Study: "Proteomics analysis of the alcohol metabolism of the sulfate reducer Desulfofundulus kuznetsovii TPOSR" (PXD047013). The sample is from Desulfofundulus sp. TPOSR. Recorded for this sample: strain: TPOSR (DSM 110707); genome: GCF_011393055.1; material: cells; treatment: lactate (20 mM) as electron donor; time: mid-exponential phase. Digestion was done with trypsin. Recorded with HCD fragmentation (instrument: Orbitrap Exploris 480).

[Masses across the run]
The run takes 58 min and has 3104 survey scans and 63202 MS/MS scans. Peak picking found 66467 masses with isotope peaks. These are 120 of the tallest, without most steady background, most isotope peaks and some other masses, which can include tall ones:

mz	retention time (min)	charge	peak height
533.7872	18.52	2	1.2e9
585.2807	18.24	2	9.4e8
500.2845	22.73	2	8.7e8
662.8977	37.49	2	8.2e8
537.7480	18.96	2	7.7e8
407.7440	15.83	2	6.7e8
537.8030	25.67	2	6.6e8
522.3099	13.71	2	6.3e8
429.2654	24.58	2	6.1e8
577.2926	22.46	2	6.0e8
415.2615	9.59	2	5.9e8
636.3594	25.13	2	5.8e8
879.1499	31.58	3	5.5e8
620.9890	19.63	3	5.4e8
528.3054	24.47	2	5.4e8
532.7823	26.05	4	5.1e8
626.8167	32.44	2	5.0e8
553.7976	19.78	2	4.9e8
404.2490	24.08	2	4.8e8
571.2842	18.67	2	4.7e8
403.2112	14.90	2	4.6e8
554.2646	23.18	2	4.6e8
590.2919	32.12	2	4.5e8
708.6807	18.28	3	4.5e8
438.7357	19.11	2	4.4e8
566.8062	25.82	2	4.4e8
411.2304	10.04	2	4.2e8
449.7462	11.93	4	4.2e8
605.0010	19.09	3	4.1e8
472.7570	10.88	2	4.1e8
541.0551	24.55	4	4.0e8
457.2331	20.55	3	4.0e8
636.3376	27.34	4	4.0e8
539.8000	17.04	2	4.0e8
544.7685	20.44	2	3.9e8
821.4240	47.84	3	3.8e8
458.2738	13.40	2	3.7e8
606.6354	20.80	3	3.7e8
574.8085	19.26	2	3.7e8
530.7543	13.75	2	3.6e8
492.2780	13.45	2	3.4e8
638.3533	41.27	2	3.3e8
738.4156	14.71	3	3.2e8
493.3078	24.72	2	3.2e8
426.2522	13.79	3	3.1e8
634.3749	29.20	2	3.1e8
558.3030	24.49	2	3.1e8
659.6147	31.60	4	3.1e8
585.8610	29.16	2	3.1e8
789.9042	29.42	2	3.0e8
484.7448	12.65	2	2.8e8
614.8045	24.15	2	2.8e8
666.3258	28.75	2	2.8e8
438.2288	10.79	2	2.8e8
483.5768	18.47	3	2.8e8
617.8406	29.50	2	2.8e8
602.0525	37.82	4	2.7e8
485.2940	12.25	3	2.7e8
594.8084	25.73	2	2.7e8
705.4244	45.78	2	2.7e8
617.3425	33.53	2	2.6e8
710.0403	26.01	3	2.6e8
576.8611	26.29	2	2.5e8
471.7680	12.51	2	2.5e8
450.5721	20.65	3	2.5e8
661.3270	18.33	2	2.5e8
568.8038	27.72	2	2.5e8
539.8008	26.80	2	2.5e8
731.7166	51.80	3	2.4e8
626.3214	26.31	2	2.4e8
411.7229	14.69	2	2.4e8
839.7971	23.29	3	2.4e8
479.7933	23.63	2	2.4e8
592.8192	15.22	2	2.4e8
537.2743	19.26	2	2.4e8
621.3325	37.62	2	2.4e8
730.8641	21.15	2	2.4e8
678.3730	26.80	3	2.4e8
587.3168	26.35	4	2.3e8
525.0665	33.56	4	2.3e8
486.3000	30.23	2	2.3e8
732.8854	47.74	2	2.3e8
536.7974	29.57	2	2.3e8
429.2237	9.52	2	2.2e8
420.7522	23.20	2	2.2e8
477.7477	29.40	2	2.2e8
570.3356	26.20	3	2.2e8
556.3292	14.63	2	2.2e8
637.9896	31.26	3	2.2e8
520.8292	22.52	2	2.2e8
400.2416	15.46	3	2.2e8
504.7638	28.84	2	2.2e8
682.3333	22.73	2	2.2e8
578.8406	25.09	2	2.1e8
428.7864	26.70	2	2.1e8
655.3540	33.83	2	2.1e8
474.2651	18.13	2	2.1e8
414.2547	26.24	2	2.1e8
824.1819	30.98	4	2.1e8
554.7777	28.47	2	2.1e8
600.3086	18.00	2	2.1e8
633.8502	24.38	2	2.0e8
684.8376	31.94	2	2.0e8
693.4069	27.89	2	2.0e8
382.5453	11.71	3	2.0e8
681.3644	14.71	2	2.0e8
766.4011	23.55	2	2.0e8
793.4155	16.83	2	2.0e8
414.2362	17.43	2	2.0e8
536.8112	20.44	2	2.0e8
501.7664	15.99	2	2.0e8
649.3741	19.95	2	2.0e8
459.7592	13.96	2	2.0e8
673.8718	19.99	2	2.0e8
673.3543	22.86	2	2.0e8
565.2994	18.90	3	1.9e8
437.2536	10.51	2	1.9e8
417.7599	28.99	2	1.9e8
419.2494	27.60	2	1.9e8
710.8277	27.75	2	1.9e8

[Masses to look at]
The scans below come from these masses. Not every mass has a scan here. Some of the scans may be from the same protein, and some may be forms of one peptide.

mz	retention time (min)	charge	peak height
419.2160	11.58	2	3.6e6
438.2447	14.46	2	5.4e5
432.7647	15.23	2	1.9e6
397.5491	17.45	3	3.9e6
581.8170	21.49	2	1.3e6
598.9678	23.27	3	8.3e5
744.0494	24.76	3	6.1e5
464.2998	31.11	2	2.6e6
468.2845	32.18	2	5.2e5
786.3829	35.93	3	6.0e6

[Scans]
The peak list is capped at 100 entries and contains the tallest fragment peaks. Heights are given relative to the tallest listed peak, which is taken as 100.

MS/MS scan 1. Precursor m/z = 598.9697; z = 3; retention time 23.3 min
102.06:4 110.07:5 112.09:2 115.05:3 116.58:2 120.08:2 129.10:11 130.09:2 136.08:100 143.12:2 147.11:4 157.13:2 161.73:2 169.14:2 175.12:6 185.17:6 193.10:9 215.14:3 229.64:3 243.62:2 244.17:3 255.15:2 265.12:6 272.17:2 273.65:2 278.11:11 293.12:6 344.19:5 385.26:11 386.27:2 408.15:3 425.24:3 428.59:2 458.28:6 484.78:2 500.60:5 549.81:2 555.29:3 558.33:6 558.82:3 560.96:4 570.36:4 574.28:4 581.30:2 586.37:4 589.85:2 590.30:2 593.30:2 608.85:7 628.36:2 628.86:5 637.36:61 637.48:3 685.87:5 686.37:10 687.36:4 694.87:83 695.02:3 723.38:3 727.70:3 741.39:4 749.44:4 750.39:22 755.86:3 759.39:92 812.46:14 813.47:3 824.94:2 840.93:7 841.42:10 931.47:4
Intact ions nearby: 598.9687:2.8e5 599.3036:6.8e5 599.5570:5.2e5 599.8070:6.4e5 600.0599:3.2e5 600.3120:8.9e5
Assigned peaks: 175.12 (y1 +R), 458.28 (y4 +PVS), 229.64 (y4^2+), 586.37 (y5 +K), 812.46 (y7 +PE), 484.78 (y8^2+ +R), 558.33 (y9^2+ +F), 608.85 (y10^2+ +T), 637.36 (y11^2+ +G), 694.87 (y12^2+ +D), 759.39 (y13^2+ +E), 840.93 (y14^2+ +Y), 115.05 (b2 +GG), 278.11 (b3 +Y), 549.81 (y9-NH3^2+), 628.36 (y11-H2O^2+), 685.87 (y12-H2O^2+), 686.37 (y12-NH3^2+), 750.39 (y13-H2O^2+), 265.12 (int YE-CO), 293.12 (int YE), 102.06 (immonium E), 112.09 (immonium R-NH3), 120.08 (immonium F), 136.08 (immonium Y)
Best candidate: GGYEDGTFRPEKPVSR
Match confidence: 0.99
Protein: S8 family serine peptidase (GFC01_17090, A0A6N7IVK6, Desulfofundulus thermobenzoicus)

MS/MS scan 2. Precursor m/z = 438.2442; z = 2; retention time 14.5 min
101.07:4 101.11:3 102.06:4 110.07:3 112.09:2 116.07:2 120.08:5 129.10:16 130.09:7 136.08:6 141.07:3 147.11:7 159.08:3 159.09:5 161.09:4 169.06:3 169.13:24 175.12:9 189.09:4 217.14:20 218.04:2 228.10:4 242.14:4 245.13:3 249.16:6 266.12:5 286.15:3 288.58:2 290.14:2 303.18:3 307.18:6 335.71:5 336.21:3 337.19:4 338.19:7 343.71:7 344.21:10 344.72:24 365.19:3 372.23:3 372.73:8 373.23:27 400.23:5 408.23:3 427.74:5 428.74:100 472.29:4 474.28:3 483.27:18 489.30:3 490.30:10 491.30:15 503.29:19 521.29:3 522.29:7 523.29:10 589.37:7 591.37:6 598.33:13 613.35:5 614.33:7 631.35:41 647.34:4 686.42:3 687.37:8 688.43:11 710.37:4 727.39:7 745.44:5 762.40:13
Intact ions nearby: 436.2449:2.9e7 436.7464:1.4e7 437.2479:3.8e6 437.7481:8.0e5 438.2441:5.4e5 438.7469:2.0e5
Assigned peaks: 175.12 (y1 +R), 303.18 (y2 +Q), 503.29 (y4 +SI), 631.35 (y5 +Q), 762.40 (y6 +M), 245.13 (b2 +LM), 286.15 (y2-NH3), 613.35 (y5-H2O), 614.33 (y5-NH3), 307.18 (y5-H2O^2+), 217.14 (a2), 101.07 (immonium Q), 112.09 (immonium R-NH3)
Best candidate: LMQSIQR
Match confidence: 0.75
Protein: DUF2149 domain-containing protein (GFC01_06535, A0A6N7IQX7, Desulfofundulus thermobenzoicus), if the peptide is right

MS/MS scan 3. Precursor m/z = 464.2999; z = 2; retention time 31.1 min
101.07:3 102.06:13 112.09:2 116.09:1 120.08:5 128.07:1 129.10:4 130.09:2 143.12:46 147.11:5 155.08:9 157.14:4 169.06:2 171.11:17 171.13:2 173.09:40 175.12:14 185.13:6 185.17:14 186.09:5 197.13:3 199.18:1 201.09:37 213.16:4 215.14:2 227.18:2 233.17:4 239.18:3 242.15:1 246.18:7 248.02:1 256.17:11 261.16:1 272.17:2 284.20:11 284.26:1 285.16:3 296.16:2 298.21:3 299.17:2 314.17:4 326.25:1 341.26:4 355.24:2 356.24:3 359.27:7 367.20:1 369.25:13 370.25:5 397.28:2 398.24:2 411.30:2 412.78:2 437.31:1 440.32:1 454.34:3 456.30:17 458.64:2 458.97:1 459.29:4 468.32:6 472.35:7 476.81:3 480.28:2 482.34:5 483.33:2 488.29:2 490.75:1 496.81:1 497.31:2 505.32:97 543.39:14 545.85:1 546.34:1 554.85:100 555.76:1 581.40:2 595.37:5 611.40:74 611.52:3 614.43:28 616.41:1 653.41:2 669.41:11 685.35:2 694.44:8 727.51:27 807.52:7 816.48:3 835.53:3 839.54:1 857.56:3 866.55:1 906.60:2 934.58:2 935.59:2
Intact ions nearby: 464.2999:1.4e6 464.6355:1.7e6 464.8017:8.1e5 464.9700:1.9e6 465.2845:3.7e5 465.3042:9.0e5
Assigned peaks: 147.11 (y1 +K), 246.18 (y2 +V), 359.27 (y3 +L), 472.35 (y4 +L), 543.39 (y5 +A), 614.43 (y6 +A), 727.51 (y7 +L), 201.09 (b2 +AE), 314.17 (b3 +L), 129.10 (y1-H2O), 130.09 (y1-NH3), 341.26 (y3-H2O), 454.34 (y4-H2O), 296.16 (b3-H2O), 367.20 (b4-H2O), 173.09 (a2), 256.17 (int LAA), 298.21 (int ALL), 326.25 (int LLV), 369.25 (int LAAL), 397.28 (int ALLV), 102.06 (immonium E)
Best candidate: AELAALLVK
Match confidence: 0.99
Protein: S8 family serine peptidase (GFC01_17090, A0A6N7IVK6, Desulfofundulus thermobenzoicus)

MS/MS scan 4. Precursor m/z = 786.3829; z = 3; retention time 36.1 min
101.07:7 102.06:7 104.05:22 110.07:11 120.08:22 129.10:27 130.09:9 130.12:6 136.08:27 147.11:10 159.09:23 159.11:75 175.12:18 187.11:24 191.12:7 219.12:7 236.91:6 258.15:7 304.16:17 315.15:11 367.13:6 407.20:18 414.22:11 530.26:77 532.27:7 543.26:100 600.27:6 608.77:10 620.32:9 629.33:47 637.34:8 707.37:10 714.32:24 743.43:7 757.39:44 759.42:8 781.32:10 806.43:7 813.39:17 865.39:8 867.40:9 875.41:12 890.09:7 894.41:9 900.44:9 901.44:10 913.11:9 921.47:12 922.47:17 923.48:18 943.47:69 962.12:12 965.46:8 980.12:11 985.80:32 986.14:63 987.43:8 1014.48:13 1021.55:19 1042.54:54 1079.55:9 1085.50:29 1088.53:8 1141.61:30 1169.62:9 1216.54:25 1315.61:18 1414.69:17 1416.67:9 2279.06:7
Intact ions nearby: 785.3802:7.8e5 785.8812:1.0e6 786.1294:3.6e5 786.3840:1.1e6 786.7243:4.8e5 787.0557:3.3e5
Assigned peaks: 175.12 (y1 +R), 304.16 (y2 +E), 530.26 (y4 +PE), 629.33 (y5 +V), 757.39 (y6 +Q), 943.47 (y7 +W), 1042.54 (y8 +V), 1141.61 (y9 +V), 714.32 (b6), 813.39 (b7 +V), 407.20 (b7^2+), 900.44 (b8 +S), 1014.48 (b9 +N), 1085.50 (b10 +A), 543.26 (b10^2+), 1216.54 (b11 +M), 608.77 (b11^2+), 1315.61 (b12 +V), 1414.69 (b13 +V), 159.11 (int VS-CO), 187.11 (int VS), 315.15 (int WQ), 414.22 (int VWQ), 101.07 (immonium Q), 102.06 (immonium E), 104.05 (immonium M), 110.07 (immonium H), 136.08 (immonium Y), 159.09 (immonium W), 901.44 (b8 13C)
Best candidate: HQDLGYVSNAMVVWQVPEER
Match confidence: 0.90
Protein: siroheme decarboxylase (SAMN02745219_03073, A0A1M6L7M8, Desulfofundulus thermosubterraneus)

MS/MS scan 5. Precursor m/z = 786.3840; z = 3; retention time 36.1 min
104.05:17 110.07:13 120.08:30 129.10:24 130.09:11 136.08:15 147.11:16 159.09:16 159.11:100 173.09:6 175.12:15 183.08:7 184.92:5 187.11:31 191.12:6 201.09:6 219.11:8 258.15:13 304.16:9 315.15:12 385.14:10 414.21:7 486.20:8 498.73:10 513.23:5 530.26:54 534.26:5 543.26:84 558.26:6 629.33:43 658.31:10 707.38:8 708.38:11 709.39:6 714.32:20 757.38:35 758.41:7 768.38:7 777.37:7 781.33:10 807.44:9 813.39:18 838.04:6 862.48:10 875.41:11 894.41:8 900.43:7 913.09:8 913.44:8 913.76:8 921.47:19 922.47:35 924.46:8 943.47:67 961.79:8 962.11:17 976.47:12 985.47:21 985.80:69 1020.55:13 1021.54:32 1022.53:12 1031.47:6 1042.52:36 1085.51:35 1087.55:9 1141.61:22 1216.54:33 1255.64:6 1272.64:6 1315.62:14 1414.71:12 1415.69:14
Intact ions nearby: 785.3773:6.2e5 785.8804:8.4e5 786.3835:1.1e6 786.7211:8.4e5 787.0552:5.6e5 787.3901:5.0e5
Same precursor as scan 4 and at about the same time. Shared peaks include that scan's y1, y2, y4, y5, y6, y7, y8 and y9.
Assigned peaks: 175.12 (y1 +R), 304.16 (y2 +E), 530.26 (y4 +PE), 629.33 (y5 +V), 757.38 (y6 +Q), 943.47 (y7 +W), 1042.52 (y8 +V), 1141.61 (y9 +V), 1272.64 (y10 +M), 714.32 (b6), 813.39 (b7 +V), 900.43 (b8 +S), 1085.51 (b10 +NA), 543.26 (b10^2+), 1216.54 (b11 +M), 1315.62 (b12 +V), 658.31 (b12^2+), 513.23 (y4-NH3), 498.73 (b9-H2O^2+), 159.11 (int VS-CO), 187.11 (int VS), 315.15 (int WQ), 104.05 (immonium M), 110.07 (immonium H), 136.08 (immonium Y), 159.09 (immonium W)
Best candidate: HQDLGYVSNAMVVWQVPEER
Match confidence: 0.99
Protein: siroheme decarboxylase (SAMN02745219_03073, A0A1M6L7M8, Desulfofundulus thermosubterraneus)

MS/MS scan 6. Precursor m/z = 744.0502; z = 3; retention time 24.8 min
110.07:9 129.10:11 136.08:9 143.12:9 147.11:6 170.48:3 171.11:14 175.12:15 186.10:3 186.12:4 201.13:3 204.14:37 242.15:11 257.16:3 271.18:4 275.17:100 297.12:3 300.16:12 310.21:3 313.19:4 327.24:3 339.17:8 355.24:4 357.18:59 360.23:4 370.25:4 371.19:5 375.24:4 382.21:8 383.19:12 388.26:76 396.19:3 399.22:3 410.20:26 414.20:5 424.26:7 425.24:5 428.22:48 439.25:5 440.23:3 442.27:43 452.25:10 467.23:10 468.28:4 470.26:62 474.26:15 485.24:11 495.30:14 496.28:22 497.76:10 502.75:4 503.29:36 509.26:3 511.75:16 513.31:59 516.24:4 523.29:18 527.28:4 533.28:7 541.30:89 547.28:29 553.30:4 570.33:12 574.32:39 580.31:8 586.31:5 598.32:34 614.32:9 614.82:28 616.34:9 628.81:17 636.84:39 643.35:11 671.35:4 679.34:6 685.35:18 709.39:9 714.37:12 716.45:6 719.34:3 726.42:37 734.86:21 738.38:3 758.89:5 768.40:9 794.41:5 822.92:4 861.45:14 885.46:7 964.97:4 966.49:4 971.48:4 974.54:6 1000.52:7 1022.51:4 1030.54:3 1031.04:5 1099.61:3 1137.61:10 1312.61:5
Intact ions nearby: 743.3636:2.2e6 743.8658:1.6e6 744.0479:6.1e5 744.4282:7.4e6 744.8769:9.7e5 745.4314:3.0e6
Assigned peaks: 147.11 (y1 +K), 204.14 (y2 +G), 360.23 (y4 +GV), 586.31 (y6 +PE), 643.35 (y7 +G), 714.37 (y8 +A), 861.45 (y9 +F), 974.54 (y10 +L), 1137.61 (y11 +Y), 1030.54 (y19^2+), 171.11 (b2 +AV), 300.16 (b3 +E), 428.22 (b4 +Q), 885.46 (b8), 1022.51 (b9 +H), 511.75 (b9^2+), 547.28 (b10^2+ +A), 628.81 (b11^2+ +Y), 685.35 (b12^2+ +L), 758.89 (b13^2+ +F), 794.41 (b14^2+ +A), 822.92 (b15^2+ +G), 129.10 (y1-H2O), 186.12 (y2-H2O), 410.20 (b4-H2O), 502.75 (b9-H2O^2+), 143.12 (a2), 738.38 (prec-NH3^3+), 339.17 (int VEQ-H2O), 357.18 (int VEQ), 383.19 (int PEGV), 110.07 (immonium H), 136.08 (immonium Y), 1031.04 (y19^2+ 13C)
Best candidate: AVEQN[+0.9840]RVSHAYLFAGPEGVGK
Match confidence: 0.75
Other contenders: AVEQ[+0.9840]NRVSHAYLFAGPEGVGK 0.15
Positional isomers that this scan does not fully resolve.
Protein: DNA polymerase III subunit delta' (SAMN02745219_02107, A0A1M6HUX1, Desulfofundulus thermosubterraneus)

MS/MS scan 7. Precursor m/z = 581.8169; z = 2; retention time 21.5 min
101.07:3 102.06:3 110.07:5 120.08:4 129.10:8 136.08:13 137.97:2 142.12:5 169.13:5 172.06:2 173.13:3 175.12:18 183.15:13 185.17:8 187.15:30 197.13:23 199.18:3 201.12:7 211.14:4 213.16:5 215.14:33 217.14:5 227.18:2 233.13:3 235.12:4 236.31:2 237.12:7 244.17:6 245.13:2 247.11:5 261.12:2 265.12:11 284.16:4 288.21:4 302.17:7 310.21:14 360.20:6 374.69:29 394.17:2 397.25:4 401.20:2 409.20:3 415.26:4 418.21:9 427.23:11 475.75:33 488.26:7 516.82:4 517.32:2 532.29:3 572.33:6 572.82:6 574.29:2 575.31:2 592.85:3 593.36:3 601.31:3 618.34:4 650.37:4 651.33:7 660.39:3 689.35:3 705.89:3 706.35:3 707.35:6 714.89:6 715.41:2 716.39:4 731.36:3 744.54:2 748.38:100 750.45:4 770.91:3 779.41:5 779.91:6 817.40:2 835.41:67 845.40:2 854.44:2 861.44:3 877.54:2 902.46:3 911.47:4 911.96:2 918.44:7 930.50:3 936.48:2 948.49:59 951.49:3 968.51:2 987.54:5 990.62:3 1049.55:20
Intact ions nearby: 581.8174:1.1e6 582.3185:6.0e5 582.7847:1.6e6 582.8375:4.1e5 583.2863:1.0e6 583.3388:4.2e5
Assigned peaks: 175.12 (y1 +R), 360.20 (y3 +GQ), 488.26 (y4 +Q), 651.33 (y5 +Y), 748.38 (y6 +P), 374.69 (y6^2+), 835.41 (y7 +S), 418.21 (y7^2+), 948.49 (y8 +L), 1049.55 (y9 +T), 215.14 (b2 +IT), 415.26 (b4 +LS), 731.36 (y6-NH3), 817.40 (y7-H2O), 409.20 (y7-H2O^2+), 197.13 (b2-H2O), 310.21 (b3-H2O), 397.25 (b4-H2O), 187.15 (a2), 173.13 (int LS-CO), 201.12 (int LS), 233.13 (int PY-CO), 261.12 (int PY), 284.16 (int TLS-H2O), 302.17 (int TLS), 101.07 (immonium Q), 136.08 (immonium Y)
Best candidate: ITLSPYQGQR
Match confidence: 0.99
Protein: DNA polymerase III subunit delta' (SAMN02745219_02107, A0A1M6HUX1, Desulfofundulus thermosubterraneus)

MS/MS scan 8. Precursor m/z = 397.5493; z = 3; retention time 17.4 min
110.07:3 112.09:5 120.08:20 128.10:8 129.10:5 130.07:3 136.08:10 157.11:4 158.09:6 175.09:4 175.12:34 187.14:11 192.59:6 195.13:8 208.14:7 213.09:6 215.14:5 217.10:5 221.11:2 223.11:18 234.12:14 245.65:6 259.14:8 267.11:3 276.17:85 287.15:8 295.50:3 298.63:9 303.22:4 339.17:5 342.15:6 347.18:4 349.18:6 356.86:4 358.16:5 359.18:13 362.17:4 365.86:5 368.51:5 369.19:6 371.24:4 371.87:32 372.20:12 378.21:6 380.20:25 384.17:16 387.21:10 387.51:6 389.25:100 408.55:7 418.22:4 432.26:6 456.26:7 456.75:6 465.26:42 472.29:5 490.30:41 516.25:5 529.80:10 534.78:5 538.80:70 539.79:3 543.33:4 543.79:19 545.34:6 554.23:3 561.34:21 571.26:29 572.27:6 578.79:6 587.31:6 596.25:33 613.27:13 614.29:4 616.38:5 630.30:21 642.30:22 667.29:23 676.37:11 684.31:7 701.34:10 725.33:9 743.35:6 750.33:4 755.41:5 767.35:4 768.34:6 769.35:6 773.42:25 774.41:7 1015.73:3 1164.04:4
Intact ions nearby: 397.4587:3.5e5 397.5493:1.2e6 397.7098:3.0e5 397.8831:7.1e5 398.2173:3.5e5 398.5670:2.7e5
Assigned peaks: 175.12 (y1 +R), 276.17 (y2 +T), 389.25 (y3 +L), 195.13 (y3^2+), 490.30 (y4 +T), 245.65 (y4^2+), 561.34 (y5 +A), 676.37 (y6 +D), 773.42 (y7 +P), 387.21 (y7^2+), 465.26 (y8^2+ +R), 538.80 (y9^2+ +F), 630.30 (b5), 701.34 (b6 +A), 157.11 (y1-H2O), 158.09 (y1-NH3), 259.14 (y2-NH3), 371.24 (y3-H2O), 472.29 (y4-H2O), 543.33 (y5-H2O), 755.41 (y7-H2O), 378.21 (y7-H2O^2+), 456.26 (y8-H2O^2+), 456.75 (y8-NH3^2+), 529.80 (y9-H2O^2+), 613.27 (b5-NH3), 684.31 (b6-NH3), 234.12 (a2), 187.14 (int TL-CO), 213.09 (int PD), 215.14 (int TL), 369.19 (int RPD), 112.09 (immonium R-NH3), 120.08 (immonium F)
Best candidate: NFRPDATLTR
Match confidence: 0.99
Protein: S8 family serine peptidase (GFC01_17090, A0A6N7IVK6, Desulfofundulus thermobenzoicus)

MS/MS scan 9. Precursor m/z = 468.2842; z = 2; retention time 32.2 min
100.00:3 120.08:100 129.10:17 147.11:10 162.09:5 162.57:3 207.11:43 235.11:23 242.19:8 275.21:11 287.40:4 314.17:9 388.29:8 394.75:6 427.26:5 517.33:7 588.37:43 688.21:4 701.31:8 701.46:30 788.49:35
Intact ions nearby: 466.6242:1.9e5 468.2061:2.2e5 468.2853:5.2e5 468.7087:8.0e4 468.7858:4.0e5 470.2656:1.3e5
Assigned peaks: 147.11 (y1 +K), 275.21 (y2 +K), 388.29 (y3 +L), 517.33 (y4 +E), 588.37 (y5 +A), 701.46 (y6 +I), 788.49 (y7 +S), 394.75 (y7^2+), 235.11 (b2 +FS), 129.10 (y1-H2O), 207.11 (a2), 242.19 (int LK), 314.17 (int IAE), 120.08 (immonium F)
Best candidate: FSIAELKK
Match confidence: 0.99
Protein: siroheme decarboxylase (SAMN02745219_03073, A0A1M6L7M8, Desulfofundulus thermosubterraneus)

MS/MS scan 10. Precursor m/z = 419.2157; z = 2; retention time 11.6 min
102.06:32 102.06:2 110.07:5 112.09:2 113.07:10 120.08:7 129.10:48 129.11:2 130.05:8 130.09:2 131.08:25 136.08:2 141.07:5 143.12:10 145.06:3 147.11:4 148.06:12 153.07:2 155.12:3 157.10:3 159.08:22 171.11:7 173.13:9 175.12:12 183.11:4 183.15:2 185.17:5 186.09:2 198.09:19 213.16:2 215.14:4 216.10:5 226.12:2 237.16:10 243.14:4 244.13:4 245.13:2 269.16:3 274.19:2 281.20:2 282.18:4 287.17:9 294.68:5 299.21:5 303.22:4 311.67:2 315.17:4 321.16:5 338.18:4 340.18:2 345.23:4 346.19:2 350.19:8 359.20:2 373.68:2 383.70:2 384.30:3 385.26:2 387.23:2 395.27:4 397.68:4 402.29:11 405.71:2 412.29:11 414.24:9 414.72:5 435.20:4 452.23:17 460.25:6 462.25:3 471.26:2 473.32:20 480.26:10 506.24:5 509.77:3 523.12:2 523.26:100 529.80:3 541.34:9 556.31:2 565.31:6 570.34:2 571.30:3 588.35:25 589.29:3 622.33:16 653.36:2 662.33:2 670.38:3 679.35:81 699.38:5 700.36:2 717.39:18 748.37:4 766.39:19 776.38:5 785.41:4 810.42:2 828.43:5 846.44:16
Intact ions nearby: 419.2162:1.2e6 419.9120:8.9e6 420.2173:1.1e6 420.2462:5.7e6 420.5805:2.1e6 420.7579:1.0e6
Assigned peaks: 175.12 (y1 +R), 338.18 (y2 +Y), 452.23 (y3 +N), 523.26 (y4 +A), 622.33 (y5 +V), 311.67 (y5^2+), 679.35 (y6 +G), 340.18 (y6^2+), 766.39 (y7 +S), 383.70 (y7^2+), 159.08 (b2 +AS), 216.10 (b3 +G), 315.17 (b4 +V), 321.16 (y2-NH3), 435.20 (y3-NH3), 506.24 (y4-NH3), 662.33 (y6-NH3), 748.37 (y7-H2O), 141.07 (b2-H2O), 198.09 (b3-H2O), 131.08 (a2), 287.17 (a4), 129.10 (int GV-CO), 143.12 (int VA-CO), 145.06 (int SG), 157.10 (int GV), 171.11 (int VA), 186.09 (int AN), 226.12 (int SGV-H2O), 244.13 (int SGV), 112.09 (immonium R-NH3), 129.11 (immonium R), 136.08 (immonium Y)
Best candidate: ASGVANYR
Match confidence: 0.99
Protein: siroheme decarboxylase (SAMN02745219_03073, A0A1M6L7M8, Desulfofundulus thermosubterraneus)
Likely interfering peptide: KAVLEEDAVRK/3 at m/z 419.91, with 147.11 (y1), 299.21 (b3), 303.22 (y2), 402.29 (y3), 412.29 (b4), 473.32 (y4), 541.34 (b5), 588.35 (y5), 670.38 (b6), 717.39 (y6), 785.41 (b7), 846.44 (y7)

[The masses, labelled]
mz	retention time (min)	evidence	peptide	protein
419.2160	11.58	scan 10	ASGVANYR	siroheme decarboxylase (A0A1M6L7M8)
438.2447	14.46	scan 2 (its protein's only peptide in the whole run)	LMQSIQR (uncertain)	DUF2149 domain-containing protein (A0A6N7IQX7), if the peptide is right (rests on one peptide)
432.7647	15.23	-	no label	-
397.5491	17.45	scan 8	NFRPDATLTR	S8 family serine peptidase (A0A6N7IVK6)
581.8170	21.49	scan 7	ITLSPYQGQR	DNA polymerase III subunit delta' (A0A1M6HUX1)
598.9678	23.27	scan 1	GGYEDGTFRPEKPVSR	S8 family serine peptidase (A0A6N7IVK6)
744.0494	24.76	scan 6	AVEQN[+0.9840]RVSHAYLFAGPEGVGK (site uncertain)	DNA polymerase III subunit delta' (A0A1M6HUX1)
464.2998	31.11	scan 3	AELAALLVK	S8 family serine peptidase (A0A6N7IVK6)
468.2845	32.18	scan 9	FSIAELKK	siroheme decarboxylase (A0A1M6L7M8)
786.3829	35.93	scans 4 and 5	HQDLGYVSNAMVVWQVPEER	siroheme decarboxylase (A0A1M6L7M8)

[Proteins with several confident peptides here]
- Scans 1, 3 and 8: 3 peptides of S8 family serine peptidase (GFC01_17090, A0A6N7IVK6, Desulfofundulus thermobenzoicus). These scans cover residues 889-913 and 955-964 of its 1123 residues.
- Scans 4, 5, 9 and 10: 3 peptides of siroheme decarboxylase (SAMN02745219_03073, A0A1M6L7M8, Desulfofundulus thermosubterraneus). These scans cover residues 60-79, 132-139 and 142-149 of its 158 residues.
- Scans 6 and 7: 2 peptides of DNA polymerase III subunit delta' (SAMN02745219_02107, A0A1M6HUX1, Desulfofundulus thermosubterraneus). These scans cover residues 19-39 and 100-109 of its 329 residues.